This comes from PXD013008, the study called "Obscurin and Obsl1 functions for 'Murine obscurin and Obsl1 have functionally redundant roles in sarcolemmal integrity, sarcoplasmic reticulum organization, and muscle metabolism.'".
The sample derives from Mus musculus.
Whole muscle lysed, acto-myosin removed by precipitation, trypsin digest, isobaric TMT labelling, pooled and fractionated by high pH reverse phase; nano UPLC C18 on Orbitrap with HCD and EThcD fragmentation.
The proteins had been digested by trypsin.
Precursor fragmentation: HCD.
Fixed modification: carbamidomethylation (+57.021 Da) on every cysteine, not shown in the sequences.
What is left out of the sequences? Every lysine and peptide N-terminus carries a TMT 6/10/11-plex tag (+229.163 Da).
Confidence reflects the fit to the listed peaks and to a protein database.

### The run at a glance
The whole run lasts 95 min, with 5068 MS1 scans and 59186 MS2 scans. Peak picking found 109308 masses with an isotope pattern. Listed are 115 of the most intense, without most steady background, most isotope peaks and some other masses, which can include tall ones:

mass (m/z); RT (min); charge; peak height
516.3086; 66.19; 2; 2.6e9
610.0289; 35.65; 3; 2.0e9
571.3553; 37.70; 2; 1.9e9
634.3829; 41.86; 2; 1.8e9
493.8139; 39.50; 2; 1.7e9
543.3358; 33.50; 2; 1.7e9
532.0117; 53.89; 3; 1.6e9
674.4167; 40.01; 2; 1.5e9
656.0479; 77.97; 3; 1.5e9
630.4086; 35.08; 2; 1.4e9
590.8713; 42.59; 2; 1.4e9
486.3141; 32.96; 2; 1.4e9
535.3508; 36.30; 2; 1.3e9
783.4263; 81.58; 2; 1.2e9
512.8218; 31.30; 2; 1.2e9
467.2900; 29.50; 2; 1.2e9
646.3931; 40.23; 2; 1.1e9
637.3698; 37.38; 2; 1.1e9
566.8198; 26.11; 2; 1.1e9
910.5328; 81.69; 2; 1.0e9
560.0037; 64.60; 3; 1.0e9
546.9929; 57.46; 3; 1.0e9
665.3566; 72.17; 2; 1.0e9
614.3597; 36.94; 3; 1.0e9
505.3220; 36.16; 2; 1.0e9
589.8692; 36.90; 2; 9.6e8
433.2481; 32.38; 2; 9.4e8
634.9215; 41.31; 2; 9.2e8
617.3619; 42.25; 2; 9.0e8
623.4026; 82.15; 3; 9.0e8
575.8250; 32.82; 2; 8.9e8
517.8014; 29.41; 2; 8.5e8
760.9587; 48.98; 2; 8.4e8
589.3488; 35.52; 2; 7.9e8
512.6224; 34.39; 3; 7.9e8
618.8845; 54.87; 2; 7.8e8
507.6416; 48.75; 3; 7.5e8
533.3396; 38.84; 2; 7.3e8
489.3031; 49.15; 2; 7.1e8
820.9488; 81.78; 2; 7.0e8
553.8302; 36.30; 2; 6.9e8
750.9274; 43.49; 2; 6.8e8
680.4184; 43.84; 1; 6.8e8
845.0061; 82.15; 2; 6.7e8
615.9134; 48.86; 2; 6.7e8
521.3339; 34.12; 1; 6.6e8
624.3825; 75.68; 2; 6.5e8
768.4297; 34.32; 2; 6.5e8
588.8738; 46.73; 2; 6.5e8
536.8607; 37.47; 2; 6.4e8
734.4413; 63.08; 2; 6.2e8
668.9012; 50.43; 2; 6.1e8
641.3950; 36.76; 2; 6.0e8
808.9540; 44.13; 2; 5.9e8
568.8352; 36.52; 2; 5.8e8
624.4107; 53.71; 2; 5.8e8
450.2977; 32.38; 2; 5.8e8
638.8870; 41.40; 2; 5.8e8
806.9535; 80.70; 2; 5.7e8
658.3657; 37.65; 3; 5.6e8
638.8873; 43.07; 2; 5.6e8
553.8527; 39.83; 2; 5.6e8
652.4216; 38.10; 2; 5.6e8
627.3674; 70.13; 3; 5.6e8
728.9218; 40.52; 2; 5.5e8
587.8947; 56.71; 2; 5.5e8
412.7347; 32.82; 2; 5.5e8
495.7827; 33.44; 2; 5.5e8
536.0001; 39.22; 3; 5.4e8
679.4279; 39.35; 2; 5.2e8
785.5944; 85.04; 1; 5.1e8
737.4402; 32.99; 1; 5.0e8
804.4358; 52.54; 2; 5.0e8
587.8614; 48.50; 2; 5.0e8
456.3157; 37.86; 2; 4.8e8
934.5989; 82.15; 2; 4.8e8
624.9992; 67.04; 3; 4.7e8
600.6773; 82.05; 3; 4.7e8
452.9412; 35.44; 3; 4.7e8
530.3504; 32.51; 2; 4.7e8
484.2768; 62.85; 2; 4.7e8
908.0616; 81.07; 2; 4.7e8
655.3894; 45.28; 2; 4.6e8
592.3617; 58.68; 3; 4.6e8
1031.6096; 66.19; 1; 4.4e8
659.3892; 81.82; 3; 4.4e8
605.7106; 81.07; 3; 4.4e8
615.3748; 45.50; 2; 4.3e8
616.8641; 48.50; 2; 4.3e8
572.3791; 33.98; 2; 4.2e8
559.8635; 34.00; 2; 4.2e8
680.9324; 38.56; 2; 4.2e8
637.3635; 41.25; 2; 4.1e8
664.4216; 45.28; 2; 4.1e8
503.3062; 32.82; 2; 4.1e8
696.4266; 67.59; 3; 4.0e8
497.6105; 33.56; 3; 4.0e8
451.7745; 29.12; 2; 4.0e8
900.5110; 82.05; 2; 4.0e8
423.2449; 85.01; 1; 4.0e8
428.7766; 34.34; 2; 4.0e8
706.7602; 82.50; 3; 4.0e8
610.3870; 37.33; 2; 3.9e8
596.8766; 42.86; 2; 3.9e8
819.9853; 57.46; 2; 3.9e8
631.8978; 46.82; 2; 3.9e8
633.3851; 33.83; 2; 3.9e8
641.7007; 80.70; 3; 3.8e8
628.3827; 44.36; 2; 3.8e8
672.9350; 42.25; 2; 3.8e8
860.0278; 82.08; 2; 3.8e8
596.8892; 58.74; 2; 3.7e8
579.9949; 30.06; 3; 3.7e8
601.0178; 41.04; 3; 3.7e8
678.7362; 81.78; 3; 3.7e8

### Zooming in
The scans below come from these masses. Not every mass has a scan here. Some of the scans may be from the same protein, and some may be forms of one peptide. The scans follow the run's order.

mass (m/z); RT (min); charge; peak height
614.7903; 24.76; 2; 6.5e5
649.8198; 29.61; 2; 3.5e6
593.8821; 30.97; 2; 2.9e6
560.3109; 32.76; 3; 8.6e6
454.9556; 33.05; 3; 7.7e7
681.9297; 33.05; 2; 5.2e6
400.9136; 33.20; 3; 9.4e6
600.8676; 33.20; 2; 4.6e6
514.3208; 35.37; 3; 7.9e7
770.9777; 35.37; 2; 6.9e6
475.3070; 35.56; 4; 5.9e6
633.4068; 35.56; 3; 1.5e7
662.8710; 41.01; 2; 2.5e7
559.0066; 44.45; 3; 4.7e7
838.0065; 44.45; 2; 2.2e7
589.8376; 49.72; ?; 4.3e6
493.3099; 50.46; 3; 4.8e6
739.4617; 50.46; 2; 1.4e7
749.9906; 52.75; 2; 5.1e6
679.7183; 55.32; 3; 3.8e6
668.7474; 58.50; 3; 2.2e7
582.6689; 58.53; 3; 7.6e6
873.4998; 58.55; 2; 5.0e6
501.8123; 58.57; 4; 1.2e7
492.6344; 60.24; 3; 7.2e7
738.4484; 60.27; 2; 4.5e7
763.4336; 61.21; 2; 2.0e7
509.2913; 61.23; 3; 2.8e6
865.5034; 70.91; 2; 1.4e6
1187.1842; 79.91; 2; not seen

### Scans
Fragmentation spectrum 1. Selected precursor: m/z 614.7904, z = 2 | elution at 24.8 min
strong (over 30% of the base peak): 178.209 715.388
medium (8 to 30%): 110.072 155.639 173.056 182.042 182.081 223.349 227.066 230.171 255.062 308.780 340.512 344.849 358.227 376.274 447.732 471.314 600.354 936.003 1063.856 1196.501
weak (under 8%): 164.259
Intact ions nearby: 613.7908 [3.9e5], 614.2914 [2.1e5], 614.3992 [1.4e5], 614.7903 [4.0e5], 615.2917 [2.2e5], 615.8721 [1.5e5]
Ion assignments: 182.08 y1 | 230.17 cleaved tag | 358.23 b1 | 471.31 b2 | 600.35 b3 | 715.39 b4
Sequence: QLEDM(+15.99)NAY (confidence 99%)

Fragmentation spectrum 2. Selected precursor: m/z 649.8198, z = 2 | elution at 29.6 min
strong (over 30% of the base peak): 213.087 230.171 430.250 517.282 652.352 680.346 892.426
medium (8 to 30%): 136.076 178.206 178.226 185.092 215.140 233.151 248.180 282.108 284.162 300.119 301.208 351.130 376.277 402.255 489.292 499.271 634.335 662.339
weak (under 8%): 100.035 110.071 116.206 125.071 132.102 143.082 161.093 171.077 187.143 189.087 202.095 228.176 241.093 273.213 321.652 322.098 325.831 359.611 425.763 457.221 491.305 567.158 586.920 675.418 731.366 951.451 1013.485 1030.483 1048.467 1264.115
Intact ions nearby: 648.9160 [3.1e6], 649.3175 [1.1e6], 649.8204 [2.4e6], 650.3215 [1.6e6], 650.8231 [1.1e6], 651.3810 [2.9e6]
Ion assignments: 132.10 y1 | 136.08 immonium Y | 161.09 int(ST-CO) | 171.08 int(ST-H2O) | 185.09 int(PD-CO) | 189.09 int(ST) | 213.09 int(PD) | 215.14 y2-H2O | 230.17 cleaved tag | 233.15 y2 | 273.21 a1 | 282.11 int(PDS-H2O) | 300.12 int(PDS) | 301.21 b1 | 402.26 a2 | 430.25 b2 | 489.29 a3 | 499.27 b3-H2O | 517.28 b3 | 652.35 a4 | 662.34 b4-H2O | 680.35 b4 | 892.43 b6
Sequence: AESYPDSSTL (confidence 99%)

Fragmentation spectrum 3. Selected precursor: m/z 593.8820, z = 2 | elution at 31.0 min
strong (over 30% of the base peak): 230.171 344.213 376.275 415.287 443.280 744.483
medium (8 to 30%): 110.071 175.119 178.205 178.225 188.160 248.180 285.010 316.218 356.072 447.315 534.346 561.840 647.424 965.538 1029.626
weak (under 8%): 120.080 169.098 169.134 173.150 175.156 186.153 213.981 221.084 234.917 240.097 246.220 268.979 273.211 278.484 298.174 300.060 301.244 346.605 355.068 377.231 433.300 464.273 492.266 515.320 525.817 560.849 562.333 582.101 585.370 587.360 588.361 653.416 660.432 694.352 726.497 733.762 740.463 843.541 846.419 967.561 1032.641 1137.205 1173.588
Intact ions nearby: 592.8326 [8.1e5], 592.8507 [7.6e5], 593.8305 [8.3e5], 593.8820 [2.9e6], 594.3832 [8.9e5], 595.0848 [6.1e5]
Ion assignments: 230.17 cleaved tag | 298.17 int(PLS) | 316.22 a1 | 344.21 b1 | 376.28 y1 | 415.29 a2 | 443.28 b2 | 447.32 y2 | 534.35 y3 | 585.37 p-NH3^2+ | 647.42 y4 | 653.42 b4 | 740.46 b5 | 744.48 y5 | 843.54 y6
Sequence: NVPLSAK (confidence 99%)

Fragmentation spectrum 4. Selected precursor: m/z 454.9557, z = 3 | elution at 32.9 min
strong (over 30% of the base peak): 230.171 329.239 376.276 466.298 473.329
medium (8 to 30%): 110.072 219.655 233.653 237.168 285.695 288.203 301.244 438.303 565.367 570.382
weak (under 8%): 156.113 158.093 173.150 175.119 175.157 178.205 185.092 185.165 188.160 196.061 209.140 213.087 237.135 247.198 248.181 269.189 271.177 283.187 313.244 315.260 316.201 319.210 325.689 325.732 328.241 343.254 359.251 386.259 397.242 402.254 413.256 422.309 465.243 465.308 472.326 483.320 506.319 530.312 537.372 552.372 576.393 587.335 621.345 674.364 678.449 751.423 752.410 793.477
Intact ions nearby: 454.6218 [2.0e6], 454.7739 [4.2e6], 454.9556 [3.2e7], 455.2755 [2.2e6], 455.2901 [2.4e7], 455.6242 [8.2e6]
Ion assignments: 110.07 immonium H | 185.09 int(DP-CO) | 209.14 int(HV-CO) | 213.09 int(DP) | 230.17 cleaved tag | 233.65 b2^2+ | 237.14 int(HV) | 237.17 y2^2+ | 283.19 b3^2+ | 285.70 y3^2+ | 301.24 a1 | 329.24 b1 | 359.25 y1-NH3 | 376.28 y1 | 397.24 b5^2+ | 438.30 a2 | 465.24 int(HVID) | 466.30 b2 | 473.33 y2 | 537.37 a3 | 552.37 y3-H2O | 565.37 b3 | 570.38 y3 | 678.45 b4 | 793.48 b5
Sequence: VHVIDPPK (confidence 99%)

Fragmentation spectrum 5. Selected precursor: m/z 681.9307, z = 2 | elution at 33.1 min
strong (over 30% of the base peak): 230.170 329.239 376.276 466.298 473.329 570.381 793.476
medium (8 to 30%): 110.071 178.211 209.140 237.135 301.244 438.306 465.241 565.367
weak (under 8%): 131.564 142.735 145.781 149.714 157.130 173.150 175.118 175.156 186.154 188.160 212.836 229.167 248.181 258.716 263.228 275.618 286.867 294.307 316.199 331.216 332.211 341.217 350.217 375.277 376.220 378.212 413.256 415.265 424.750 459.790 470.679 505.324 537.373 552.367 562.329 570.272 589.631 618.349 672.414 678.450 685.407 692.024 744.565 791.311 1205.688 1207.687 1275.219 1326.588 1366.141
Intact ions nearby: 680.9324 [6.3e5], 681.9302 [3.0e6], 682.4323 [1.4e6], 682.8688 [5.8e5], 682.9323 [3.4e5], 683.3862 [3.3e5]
Same neutral mass as scan 4, in a different charge state and at about the same time. The peaks in common include scan 4's b1, b2, b3, b4, b5, y1, y2 and y3.
Ion assignments: 110.07 immonium H | 209.14 int(HV-CO) | 230.17 cleaved tag | 237.14 int(HV) | 301.24 a1 | 329.24 b1 | 350.22 int(HVI) | 376.28 y1 | 438.31 a2 | 466.30 b2 | 473.33 y2 | 537.37 a3 | 552.37 y3-H2O | 565.37 b3 | 570.38 y3 | 678.45 b4 | 685.41 y4 | 793.48 b5
Sequence: VHVIDPPK (confidence 99%)

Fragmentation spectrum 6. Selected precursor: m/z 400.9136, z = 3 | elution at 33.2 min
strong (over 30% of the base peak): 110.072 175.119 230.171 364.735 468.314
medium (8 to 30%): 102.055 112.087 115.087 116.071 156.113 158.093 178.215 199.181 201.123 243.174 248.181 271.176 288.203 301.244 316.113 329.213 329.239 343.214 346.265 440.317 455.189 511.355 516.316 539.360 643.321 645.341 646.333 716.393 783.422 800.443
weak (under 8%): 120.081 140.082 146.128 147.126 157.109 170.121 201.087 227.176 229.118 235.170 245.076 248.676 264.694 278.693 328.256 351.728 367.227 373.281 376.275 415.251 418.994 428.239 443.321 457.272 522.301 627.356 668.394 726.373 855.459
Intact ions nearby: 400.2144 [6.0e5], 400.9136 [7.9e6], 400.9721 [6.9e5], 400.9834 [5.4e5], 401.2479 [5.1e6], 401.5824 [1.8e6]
Ion assignments: 102.06 immonium E | 112.09 immonium R-NH3 | 157.11 y1-H2O | 158.09 y1-NH3 | 175.12 y1 | 199.18 int(LL-CO) | 201.09 int(AE) | 201.12 int(DL-CO) | 227.18 int(LL) | 229.12 int(DL) | 230.17 cleaved tag | 243.17 b2^2+ | 245.08 int(ED) | 271.18 y2-NH3 | 278.69 b3^2+ | 288.20 y2 | 301.24 a1 | 316.11 int(AED) | 329.24 b1 | 343.21 b4^2+ | 428.24 y7-NH3^2+ | 457.27 b6^2+ | 468.31 b2-NH3 | 516.32 y4 | 668.39 b4-NH3 | 716.39 y6 | 783.42 b5-NH3 | 800.44 b5
Sequence: VRAEDLLR (confidence 99%)

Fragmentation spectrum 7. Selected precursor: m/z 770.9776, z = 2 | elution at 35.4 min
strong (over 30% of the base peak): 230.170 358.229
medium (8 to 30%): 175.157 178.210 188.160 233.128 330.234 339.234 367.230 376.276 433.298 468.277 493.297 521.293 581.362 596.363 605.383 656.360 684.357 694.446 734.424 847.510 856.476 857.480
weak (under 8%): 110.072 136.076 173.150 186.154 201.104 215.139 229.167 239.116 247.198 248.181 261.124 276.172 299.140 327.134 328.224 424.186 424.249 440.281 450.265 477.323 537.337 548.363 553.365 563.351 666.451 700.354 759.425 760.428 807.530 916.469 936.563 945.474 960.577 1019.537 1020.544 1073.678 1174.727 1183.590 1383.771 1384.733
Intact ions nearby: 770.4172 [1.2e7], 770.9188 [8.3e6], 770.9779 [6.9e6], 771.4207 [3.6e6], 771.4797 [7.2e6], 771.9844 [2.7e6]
Ion assignments: 110.07 immonium H | 230.17 cleaved tag | 328.22 int(TLI) | 339.23 a1 | 367.23 b1 | 376.28 y1 | 440.28 a2 | 450.27 b2-H2O | 468.28 b2 | 477.32 y2 | 548.36 y3 | 553.37 a3 | 563.35 b3-H2O | 581.36 b3 | 605.38 y4 | 666.45 a4 | 694.45 b4 | 734.42 y5 | 807.53 b5 | 847.51 y6 | 1073.68 y8 | 1174.73 y9
Sequence: HTLIIEGATK (confidence 99%)

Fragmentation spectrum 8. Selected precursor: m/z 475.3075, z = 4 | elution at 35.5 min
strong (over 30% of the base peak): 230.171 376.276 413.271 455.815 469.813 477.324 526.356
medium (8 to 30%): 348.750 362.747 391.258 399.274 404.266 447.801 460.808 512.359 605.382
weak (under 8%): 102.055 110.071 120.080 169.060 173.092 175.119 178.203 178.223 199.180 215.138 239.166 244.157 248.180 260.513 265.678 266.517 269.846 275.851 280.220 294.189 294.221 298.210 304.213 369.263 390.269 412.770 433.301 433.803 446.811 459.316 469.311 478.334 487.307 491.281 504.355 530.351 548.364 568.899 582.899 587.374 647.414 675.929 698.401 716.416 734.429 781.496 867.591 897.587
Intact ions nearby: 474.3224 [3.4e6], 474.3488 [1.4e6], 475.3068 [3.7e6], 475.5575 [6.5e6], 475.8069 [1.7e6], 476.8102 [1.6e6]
Against scan 7, the neutral mass is about 357.26 Da heavier. The peaks in common include that scan's y1, y2, y3, y4 and y5.
Ion assignments: 102.06 immonium E | 110.07 immonium H | 173.09 int(AT) | 215.14 int(TL) | 230.17 cleaved tag | 239.17 y2^2+ | 265.68 y3-H2O^2+ | 275.85 b3^3+ | 294.19 y4-H2O^2+ | 294.22 b1^2+ | 362.75 b2^2+ | 376.28 y1 | 404.27 b3-H2O^2+ | 413.27 b3^2+ | 459.32 y2-H2O | 460.81 b4-H2O^2+ | 469.81 b4^2+ | 477.32 y2 | 526.36 b5^2+ | 530.35 y3-H2O | 548.36 y3 | 582.90 b6^2+ | 587.37 y4-H2O | 605.38 y4 | 647.41 b7^2+ | 675.93 b8^2+ | 716.42 y5-H2O | 734.43 y5
Sequence: KHTLIIEGATK (confidence 99%)

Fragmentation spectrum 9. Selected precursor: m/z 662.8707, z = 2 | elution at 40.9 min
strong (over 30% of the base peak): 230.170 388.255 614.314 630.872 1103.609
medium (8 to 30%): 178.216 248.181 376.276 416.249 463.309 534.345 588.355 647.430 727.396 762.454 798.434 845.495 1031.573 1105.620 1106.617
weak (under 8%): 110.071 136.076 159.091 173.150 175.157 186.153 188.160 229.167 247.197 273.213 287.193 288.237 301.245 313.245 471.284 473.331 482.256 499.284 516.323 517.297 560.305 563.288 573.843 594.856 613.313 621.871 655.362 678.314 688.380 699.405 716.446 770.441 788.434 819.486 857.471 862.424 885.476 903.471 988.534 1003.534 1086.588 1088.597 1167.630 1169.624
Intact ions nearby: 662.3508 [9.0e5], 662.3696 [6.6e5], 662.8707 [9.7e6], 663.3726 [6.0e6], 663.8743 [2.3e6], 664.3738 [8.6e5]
Ion assignments: 159.09 immonium W | 230.17 cleaved tag | 376.28 y1 | 388.26 a1 | 416.25 b1 | 463.31 y2 | 499.28 b2-CH4SO | 534.35 y3 | 563.29 b2 | 614.31 b3-CH4SO | 630.87 p-CH4SO^2+ | 647.43 y4 | 678.31 b3 | 727.40 b4-CH4SO | 762.45 y5 | 798.43 b5-CH4SO | 845.50 y6-CH4SO | 862.42 b5
Sequence: WM(+15.99)DLASK (confidence 99%)

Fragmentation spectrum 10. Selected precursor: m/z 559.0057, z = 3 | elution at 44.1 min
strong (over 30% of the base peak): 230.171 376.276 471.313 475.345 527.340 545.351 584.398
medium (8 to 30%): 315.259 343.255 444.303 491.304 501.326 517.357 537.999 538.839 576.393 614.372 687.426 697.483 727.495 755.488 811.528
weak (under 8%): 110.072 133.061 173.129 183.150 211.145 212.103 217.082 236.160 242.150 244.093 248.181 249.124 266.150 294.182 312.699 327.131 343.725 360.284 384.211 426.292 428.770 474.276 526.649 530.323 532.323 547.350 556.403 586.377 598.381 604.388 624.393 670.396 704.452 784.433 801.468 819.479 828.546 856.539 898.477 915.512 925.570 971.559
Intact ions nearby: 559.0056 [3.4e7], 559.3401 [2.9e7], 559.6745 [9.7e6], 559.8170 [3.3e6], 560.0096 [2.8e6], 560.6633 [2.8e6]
Ion assignments: 183.15 int(PL-CO) | 211.15 int(PL) | 217.08 int(TD) | 230.17 cleaved tag | 244.09 int(DQ) | 315.26 a1 | 343.26 b1 | 343.73 y4-H2O^2+ | 376.28 y1 | 426.29 b2-H2O | 444.30 b2 | 475.35 y2 | 517.36 a3 | 527.34 b3-H2O | 545.35 b3 | 576.39 y3 | 624.39 b4-H2O | 687.43 y4-NH3 | 704.45 y4 | 727.50 a5 | 755.49 b5 | 801.47 y5-H2O | 819.48 y5 | 828.55 a6 | 856.54 b6 | 971.56 b7
Sequence: ITTPLTDQTVK (confidence 99%)

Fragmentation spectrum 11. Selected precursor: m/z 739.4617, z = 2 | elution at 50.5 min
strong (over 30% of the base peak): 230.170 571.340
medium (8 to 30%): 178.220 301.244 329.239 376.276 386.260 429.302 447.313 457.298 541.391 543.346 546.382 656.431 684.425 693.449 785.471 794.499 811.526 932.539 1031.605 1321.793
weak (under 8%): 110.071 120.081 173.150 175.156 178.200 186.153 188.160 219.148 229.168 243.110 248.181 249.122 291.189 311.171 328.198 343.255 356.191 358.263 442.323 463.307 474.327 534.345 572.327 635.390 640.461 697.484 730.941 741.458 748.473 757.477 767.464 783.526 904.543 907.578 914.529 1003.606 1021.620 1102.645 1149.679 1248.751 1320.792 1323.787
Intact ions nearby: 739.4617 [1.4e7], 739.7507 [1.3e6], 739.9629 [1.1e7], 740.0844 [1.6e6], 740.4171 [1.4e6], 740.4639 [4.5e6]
Ion assignments: 120.08 immonium F | 230.17 cleaved tag | 243.11 int(GAN) | 249.12 int(TF) | 301.24 a1 | 329.24 b1 | 356.19 int(GANI) | 358.26 a2 | 376.28 y1 | 386.26 b2 | 429.30 a3 | 447.31 y2 | 457.30 b3 | 543.35 a4 | 546.38 y3 | 571.34 b4 | 656.43 a5 | 684.43 b5 | 693.45 y4 | 730.94 p-NH3^2+ | 757.48 a6 | 767.46 b6-H2O | 785.47 b6 | 794.50 y5 | 904.54 a7 | 907.58 y6 | 914.53 b7-H2O | 932.54 b7 | 1003.61 y7-H2O | 1021.62 y7 | 1031.61 b8 | 1102.65 b9 | 1149.68 y9
Sequence: VGANITFVAK (confidence 99%)
Apparently also in the isolation window: VIVVGNPANTNCLTASK/3 at m/z 739.42, with 442.32 b2 | 463.31 y2 | 534.35 y3 | 541.39 b3 | 635.39 y4 | 640.46 b4 | 697.48 b5 | 748.47 y5 | 811.53 b6

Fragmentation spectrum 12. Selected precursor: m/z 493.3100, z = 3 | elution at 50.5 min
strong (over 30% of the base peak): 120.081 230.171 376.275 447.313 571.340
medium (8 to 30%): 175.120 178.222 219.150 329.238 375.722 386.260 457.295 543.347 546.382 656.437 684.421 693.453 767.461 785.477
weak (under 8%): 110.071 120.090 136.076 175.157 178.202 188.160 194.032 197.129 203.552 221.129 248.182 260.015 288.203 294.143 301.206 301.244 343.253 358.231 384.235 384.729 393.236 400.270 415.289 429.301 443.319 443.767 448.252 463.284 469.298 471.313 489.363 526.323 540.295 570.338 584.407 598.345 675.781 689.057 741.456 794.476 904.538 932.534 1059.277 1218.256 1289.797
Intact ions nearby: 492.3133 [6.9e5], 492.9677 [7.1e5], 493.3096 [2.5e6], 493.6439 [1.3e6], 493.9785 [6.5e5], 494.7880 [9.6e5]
Same neutral mass as scan 11, in a different charge state and at about the same time. Recurring here: that scan's b4, b5, b6, b7, y1, y2, y3 and y4.
Ion assignments: 120.08 immonium F | 230.17 cleaved tag | 301.24 a1 | 329.24 b1 | 376.28 y1 | 386.26 b2 | 429.30 a3 | 447.31 y2 | 457.30 b3 | 543.35 a4 | 546.38 y3 | 571.34 b4 | 684.42 b5 | 693.45 y4 | 767.46 b6-H2O | 785.48 b6 | 932.53 b7
Sequence: VGANITFVAK (confidence 99%)

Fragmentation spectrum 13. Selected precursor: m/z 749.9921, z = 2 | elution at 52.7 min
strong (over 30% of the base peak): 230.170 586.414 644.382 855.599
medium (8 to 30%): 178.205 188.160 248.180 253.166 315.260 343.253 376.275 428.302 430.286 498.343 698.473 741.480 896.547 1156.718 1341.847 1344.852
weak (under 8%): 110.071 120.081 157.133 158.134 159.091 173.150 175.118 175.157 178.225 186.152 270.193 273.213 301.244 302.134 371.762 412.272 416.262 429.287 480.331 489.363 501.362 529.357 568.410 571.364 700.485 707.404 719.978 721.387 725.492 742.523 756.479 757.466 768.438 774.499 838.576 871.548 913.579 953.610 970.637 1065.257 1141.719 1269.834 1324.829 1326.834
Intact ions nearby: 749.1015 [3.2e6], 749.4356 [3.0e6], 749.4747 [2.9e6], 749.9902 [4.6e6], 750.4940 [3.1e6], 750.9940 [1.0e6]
Ion assignments: 230.17 cleaved tag | 270.19 int(LR) | 302.13 int(SVD) | 315.26 a1 | 343.25 b1 | 371.76 y4^2+ | 376.28 y1 | 412.27 b2-H2O | 428.30 y5^2+ | 430.29 b2 | 480.33 int(LRPL) | 489.36 y2 | 501.36 a3 | 529.36 b3 | 586.41 y3 | 644.38 b4 | 725.49 y4-NH3 | 741.48 p-NH3^2+ | 742.52 y4 | 757.47 b5 | 838.58 y5-NH3 | 855.60 y5 | 896.55 b6-NH3 | 913.58 b6 | 953.61 y6-NH3 | 970.64 y6 | 1156.72 y8
Sequence: LSVDLRPLK (confidence 99%)

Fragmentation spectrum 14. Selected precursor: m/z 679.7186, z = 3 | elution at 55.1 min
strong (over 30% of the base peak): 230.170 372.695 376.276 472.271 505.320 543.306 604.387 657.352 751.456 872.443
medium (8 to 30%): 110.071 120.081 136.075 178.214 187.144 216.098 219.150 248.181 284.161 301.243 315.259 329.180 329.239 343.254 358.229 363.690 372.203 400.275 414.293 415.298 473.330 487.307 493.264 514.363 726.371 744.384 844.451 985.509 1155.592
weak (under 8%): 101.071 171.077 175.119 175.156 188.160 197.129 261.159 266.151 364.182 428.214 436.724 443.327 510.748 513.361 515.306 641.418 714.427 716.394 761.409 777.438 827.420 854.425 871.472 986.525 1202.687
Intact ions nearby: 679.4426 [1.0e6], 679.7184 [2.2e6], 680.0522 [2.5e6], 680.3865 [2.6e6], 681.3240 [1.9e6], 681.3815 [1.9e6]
Ion assignments: 101.07 immonium Q | 120.08 immonium F | 216.10 int(SQ) | 230.17 cleaved tag | 261.16 int(LF) | 329.18 int(SQL) | 358.23 b1 | 376.28 y1 | 472.27 b2 | 487.31 y2-H2O | 505.32 y2 | 543.31 b3 | 604.39 y3 | 657.35 b4 | 716.39 a5 | 726.37 b5-H2O | 744.38 b5 | 751.46 y4 | 844.45 a6 | 854.43 b6-H2O | 872.44 b6 | 1155.59 b9-H2O
Sequence: QNANSQLSTLFVEK (confidence 99%)

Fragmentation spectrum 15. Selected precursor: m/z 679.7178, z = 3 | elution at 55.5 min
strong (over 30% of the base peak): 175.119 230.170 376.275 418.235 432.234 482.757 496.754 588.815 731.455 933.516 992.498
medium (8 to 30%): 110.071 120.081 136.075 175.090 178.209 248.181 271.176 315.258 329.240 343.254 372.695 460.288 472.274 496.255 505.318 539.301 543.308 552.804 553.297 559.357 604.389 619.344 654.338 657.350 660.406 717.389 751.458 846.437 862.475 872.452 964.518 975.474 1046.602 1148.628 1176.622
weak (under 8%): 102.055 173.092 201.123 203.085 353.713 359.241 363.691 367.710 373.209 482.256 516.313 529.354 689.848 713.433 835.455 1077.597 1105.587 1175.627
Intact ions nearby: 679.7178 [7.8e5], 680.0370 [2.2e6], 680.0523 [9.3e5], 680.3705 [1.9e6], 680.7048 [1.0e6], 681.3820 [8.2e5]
Same precursor as scan 14 and at about the same time. The peaks in common include that scan's b2, b3, b4, b6, y1, y2, y3 and y4.
Ion assignments: 102.06 immonium E | 120.08 immonium F | 230.17 cleaved tag | 376.28 y1 | 472.27 b2 | 505.32 y2 | 543.31 b3 | 604.39 y3 | 657.35 b4 | 751.46 y4 | 872.45 b6
Sequence: QNANSQLSTLFVEK (confidence 99%)

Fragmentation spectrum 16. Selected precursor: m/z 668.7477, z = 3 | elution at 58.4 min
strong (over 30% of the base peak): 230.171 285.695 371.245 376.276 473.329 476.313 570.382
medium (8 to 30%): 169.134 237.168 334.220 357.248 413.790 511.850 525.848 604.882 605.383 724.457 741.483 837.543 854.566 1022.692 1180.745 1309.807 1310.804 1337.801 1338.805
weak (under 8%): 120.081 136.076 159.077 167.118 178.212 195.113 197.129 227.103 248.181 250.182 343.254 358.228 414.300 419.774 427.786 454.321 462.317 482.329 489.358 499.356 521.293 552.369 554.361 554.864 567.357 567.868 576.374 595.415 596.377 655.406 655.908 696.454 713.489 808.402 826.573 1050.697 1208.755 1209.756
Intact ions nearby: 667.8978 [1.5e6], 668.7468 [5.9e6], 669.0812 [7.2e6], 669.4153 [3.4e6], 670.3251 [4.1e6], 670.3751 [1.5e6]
Ion assignments: 159.08 int(TG) | 167.12 int(PP-CO) | 169.13 int(PV-CO) | 195.11 int(PP) | 197.13 int(PV) | 227.10 int(EP) | 230.17 cleaved tag | 237.17 y2^2+ | 250.18 b2^2+ | 285.70 y3^2+ | 334.22 y4^2+ | 343.25 b1 | 371.25 b4^2+ | 376.28 y1 | 427.79 b5^2+ | 473.33 y2 | 476.31 b6^2+ | 482.33 b2-NH3 | 499.36 b2 | 525.85 b7^2+ | 552.37 y3-H2O | 570.38 y3 | 576.37 b8^2+ | 595.42 b3-NH3 | 604.88 b9^2+ | 605.38 b9^2+ iso1 | 713.49 a4 | 724.46 b4-NH3 | 741.48 b4 | 826.57 a5 | 837.54 b5-NH3 | 854.57 b5 | 1022.69 a7 | 1050.70 b7 | 1208.76 b9 | 1209.76 b9 iso1 | 1309.81 a10 | 1310.80 a10 iso1 | 1337.80 b10 | 1338.81 b10 iso1
Sequence: LRLEIPVTGEPPPK (confidence 99%)

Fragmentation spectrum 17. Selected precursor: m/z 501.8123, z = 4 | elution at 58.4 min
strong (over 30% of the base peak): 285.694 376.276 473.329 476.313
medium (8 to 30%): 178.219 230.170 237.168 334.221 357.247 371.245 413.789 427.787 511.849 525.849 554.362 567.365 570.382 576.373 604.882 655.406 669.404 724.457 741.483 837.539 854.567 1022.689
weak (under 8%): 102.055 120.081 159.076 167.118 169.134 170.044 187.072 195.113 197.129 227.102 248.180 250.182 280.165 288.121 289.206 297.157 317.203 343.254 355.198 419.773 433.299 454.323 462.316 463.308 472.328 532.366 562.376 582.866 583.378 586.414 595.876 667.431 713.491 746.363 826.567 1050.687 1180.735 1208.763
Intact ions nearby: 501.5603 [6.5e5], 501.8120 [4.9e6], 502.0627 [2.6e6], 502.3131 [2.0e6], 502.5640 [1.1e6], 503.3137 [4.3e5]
Same neutral mass as scan 16, at another charge and at about the same time. The peaks in common include scan 16's b9, b9^2+, y1, y2, y2^2+, y3, y3^2+ and y4^2+.
Ion assignments: 102.06 immonium E | 159.08 int(TG) | 167.12 int(PP-CO) | 169.13 int(PV-CO) | 187.07 int(GE) | 195.11 int(PP) | 197.13 int(PV) | 227.10 int(EP) | 230.17 cleaved tag | 237.17 y2^2+ | 250.18 b2^2+ | 285.69 y3^2+ | 288.12 int(TGE) | 334.22 y4^2+ | 343.25 b1 | 355.20 int(PVTG) | 371.25 b4^2+ | 376.28 y1 | 427.79 b5^2+ | 473.33 y2 | 476.31 b6^2+ | 525.85 b7^2+ | 567.37 b8-H2O^2+ | 570.38 y3 | 576.37 b8^2+ | 595.88 b9-H2O^2+ | 604.88 b9^2+ | 667.43 y4 | 669.40 b10^2+ | 713.49 a4 | 724.46 b4-NH3 | 741.48 b4 | 826.57 a5 | 837.54 b5-NH3 | 854.57 b5 | 1022.69 a7 | 1050.69 b7 | 1208.76 b9
Sequence: LRLEIPVTGEPPPK (confidence 99%)

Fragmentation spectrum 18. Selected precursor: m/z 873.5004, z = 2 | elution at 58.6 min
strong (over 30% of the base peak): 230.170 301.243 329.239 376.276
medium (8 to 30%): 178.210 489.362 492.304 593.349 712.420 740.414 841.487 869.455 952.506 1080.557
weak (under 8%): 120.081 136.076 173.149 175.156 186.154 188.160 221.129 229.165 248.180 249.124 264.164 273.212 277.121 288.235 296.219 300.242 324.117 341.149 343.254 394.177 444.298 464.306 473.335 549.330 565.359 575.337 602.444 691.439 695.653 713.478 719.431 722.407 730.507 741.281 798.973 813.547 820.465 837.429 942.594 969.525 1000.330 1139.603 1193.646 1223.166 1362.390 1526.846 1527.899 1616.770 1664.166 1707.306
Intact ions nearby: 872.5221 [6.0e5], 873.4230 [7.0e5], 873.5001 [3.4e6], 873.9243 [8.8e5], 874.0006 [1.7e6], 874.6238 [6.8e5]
Ion assignments: 120.08 immonium F | 136.08 immonium Y | 221.13 int(TF-CO) | 230.17 cleaved tag | 249.12 int(TF) | 277.12 int(FE) | 301.24 a1 | 329.24 b1 | 376.28 y1 | 464.31 a2 | 489.36 y2 | 492.30 b2 | 565.36 a3 | 575.34 b3-H2O | 593.35 b3 | 602.44 y3 | 712.42 a4 | 713.48 y4-NH3 | 722.41 b4-H2O | 730.51 y4 | 740.41 b4 | 869.46 b5 | 1080.56 b7-CH4SO | 1193.65 b8-CH4SO
Sequence: VYTFEM(+15.99)QIIK (confidence 99%)

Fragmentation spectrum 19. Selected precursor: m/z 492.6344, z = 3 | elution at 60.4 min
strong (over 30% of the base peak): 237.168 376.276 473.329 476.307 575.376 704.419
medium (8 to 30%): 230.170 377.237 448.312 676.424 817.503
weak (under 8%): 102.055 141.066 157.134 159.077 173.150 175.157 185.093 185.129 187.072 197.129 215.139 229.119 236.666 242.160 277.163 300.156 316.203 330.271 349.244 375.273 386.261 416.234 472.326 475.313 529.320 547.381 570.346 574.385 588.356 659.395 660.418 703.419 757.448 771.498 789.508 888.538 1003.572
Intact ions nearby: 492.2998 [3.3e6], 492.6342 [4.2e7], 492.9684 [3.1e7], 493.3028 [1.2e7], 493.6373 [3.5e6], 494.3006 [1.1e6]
Ion assignments: 102.06 immonium E | 157.13 int(LA-CO) | 159.08 int(AD-CO) | 185.13 int(LA) | 187.07 int(AD) | 229.12 int(VE) | 230.17 cleaved tag | 237.17 y2^2+ | 300.16 int(LAD) | 349.24 a1 | 376.28 y1 | 377.24 b1 | 448.31 a2 | 473.33 y2 | 476.31 b2 | 547.38 a3 | 570.35 y3-H2O | 575.38 b3 | 588.36 y3 | 659.40 y4 | 676.42 a4 | 704.42 b4 | 789.51 a5 | 817.50 b5 | 888.54 b6 | 1003.57 b7
Sequence: FVVELADPK (confidence 99%)

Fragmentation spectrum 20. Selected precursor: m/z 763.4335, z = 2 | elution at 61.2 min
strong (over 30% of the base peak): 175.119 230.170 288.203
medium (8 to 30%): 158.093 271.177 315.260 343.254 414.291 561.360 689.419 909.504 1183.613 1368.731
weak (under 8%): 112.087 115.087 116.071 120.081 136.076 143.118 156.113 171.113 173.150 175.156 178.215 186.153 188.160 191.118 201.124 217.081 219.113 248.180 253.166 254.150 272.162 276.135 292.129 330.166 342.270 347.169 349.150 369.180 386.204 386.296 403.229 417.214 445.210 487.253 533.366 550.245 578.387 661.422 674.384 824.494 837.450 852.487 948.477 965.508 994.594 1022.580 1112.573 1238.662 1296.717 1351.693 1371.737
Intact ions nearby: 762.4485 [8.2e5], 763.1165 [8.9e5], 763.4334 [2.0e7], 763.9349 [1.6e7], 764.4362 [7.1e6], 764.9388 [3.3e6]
Ion assignments: 112.09 immonium R-NH3 | 120.08 immonium F | 136.08 immonium Y | 143.12 int(GI-CO) | 158.09 y1-NH3 | 171.11 int(GI) | 175.12 y1 | 191.12 int(AF-CO) | 217.08 int(TD) | 219.11 int(AF) | 230.17 cleaved tag | 254.15 int(GIT-H2O) | 271.18 y2-NH3 | 272.16 int(GIT) | 276.14 int(FQ) | 288.20 y2 | 292.13 int(QY) | 315.26 a1 | 330.17 int(ITD) | 343.25 b1 | 347.17 int(AFQ) | 349.15 int(QYG) | 386.20 y3-NH3 | 386.30 a2 | 403.23 y3 | 414.29 b2 | 487.25 y4-NH3 | 533.37 a3 | 561.36 b3 | 661.42 a4 | 674.38 y6 | 689.42 b4 | 837.45 y7 | 852.49 b5 | 909.50 b6 | 948.48 y8-NH3 | 965.51 y8 | 994.59 a7 | 1022.58 b7 | 1112.57 y9 | 1183.61 y10 | 1238.66 b9
Sequence: IAFQYGITDLR (confidence 99%)

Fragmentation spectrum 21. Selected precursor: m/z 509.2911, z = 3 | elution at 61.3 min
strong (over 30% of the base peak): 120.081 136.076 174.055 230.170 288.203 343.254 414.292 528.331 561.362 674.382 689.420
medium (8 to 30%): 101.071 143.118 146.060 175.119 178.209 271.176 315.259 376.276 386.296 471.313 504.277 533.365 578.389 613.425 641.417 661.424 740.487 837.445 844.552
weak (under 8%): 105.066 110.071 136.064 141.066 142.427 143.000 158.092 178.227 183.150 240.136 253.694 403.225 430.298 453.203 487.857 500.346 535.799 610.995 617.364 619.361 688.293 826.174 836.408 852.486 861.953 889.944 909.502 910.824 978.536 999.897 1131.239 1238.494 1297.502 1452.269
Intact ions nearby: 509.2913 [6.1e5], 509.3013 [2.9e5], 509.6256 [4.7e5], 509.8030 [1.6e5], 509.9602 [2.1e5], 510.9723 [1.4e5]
The same neutral mass as scan 20, at another charge and at about the same time. The peaks in common include scan 20's b4, b5, b6, y1, y2, y3, y6 and y7.
Ion assignments: 101.07 immonium Q | 120.08 immonium F | 136.08 immonium Y | 158.09 y1-NH3 | 175.12 y1 | 230.17 cleaved tag | 271.18 y2-NH3 | 288.20 y2 | 315.26 a1 | 343.25 b1 | 386.30 a2 | 403.23 y3 | 414.29 b2 | 504.28 y4 | 533.37 a3 | 561.36 b3 | 617.36 y5 | 661.42 a4 | 674.38 y6 | 689.42 b4 | 837.45 y7 | 852.49 b5 | 909.50 b6
Sequence: IAFQYGITDLR (confidence 99%)

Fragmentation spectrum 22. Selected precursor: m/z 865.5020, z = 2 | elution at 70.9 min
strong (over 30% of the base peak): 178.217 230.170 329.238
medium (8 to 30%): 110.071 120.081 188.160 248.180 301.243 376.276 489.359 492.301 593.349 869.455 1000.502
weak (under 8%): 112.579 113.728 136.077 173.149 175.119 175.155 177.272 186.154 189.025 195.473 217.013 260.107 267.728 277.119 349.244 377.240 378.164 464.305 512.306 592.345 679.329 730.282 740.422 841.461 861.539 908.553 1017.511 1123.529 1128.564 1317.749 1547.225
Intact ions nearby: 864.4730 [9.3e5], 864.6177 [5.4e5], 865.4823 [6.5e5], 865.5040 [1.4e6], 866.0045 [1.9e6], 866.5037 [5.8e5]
Relative to scan 18, this peptide measures about 16.00 Da lighter. Shared peaks include that scan's b1, b2, b3, b4, b5, y1 and y2.
Ion assignments: 120.08 immonium F | 136.08 immonium Y | 230.17 cleaved tag | 301.24 a1 | 329.24 b1 | 376.28 y1 | 378.16 int(TFE) | 464.31 a2 | 489.36 y2 | 492.30 b2 | 593.35 b3 | 740.42 b4 | 841.46 a5 | 861.54 y5 | 869.46 b5 | 1000.50 b6 | 1128.56 b7
Sequence: VYTFEMQIIK (confidence 99%)

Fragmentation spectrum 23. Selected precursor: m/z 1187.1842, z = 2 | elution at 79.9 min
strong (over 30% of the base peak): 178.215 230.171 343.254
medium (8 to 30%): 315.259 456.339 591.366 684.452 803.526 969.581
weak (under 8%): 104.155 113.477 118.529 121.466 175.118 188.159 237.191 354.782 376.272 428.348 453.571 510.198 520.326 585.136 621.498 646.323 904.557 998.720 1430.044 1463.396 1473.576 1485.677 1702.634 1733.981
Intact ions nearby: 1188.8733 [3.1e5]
Ion assignments: 230.17 cleaved tag | 315.26 a1 | 343.25 b1 | 376.27 y1 | 428.35 a2 | 456.34 b2 | 520.33 y3 | 591.37 y4 | 684.45 b4 | 803.53 y6 | 904.56 y7 | 969.58 b7
Sequence: IILDGLDADNTVTVIAGSK (confidence 99%)

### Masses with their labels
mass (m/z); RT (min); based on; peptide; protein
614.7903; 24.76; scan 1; QLEDM(+15.99)NAY; Mybpc1
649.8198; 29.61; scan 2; AESYPDSSTL; Mybpc1
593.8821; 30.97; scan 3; NVPLSAK; Mybpc1
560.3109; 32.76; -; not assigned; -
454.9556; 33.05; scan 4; VHVIDPPK; Mybpc1
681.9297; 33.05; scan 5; VHVIDPPK; Mybpc1
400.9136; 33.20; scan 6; VRAEDLLR; Mybpc1
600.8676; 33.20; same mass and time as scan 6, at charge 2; VRAEDLLR; Mybpc1
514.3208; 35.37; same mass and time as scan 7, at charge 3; HTLIIEGATK; Mybpc1
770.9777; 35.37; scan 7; HTLIIEGATK; Mybpc1
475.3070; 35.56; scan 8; KHTLIIEGATK; Mybpc1
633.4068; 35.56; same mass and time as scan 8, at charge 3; KHTLIIEGATK; Mybpc1
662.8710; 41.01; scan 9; WM(+15.99)DLASK; Mybpc1
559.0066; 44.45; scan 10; ITTPLTDQTVK; Mybpc1
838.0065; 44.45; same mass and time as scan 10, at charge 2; ITTPLTDQTVK; Mybpc1
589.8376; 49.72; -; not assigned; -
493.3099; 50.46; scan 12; VGANITFVAK; Mybpc1
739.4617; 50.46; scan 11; VGANITFVAK; Mybpc1
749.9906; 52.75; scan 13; LSVDLRPLK; Mybpc1
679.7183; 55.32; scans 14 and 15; QNANSQLSTLFVEK; Mybpc1
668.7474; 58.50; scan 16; LRLEIPVTGEPPPK; Mybpc1
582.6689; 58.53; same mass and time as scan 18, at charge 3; VYTFEM(+15.99)QIIK; Mybpc1
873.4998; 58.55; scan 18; VYTFEM(+15.99)QIIK; Mybpc1
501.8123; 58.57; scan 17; LRLEIPVTGEPPPK; Mybpc1
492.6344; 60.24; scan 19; FVVELADPK; Mybpc1
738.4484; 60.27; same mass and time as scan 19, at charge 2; FVVELADPK; Mybpc1
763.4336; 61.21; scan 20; IAFQYGITDLR; Mybpc1
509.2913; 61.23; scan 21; IAFQYGITDLR; Mybpc1
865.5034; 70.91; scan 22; VYTFEMQIIK; Mybpc1
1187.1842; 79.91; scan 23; IILDGLDADNTVTVIAGSK; Mybpc1

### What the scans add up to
- Scans 1, 2, 3, 4, 5, 6, 7, 8, 9, 10, 11, 12, 13, 14, 15, 16, 17, 18, 19, 20, 21, 22 and 23: 17 peptides of Myosin-binding protein C, slow-type (Mybpc1, A0A571BEN1). These scans cover residues 37-50, 58-75, 86-92, 109-118, 212-222, 259-267, 334-341, 384-394, 413-432, 496-543 and 562-571 of its 1139 residues.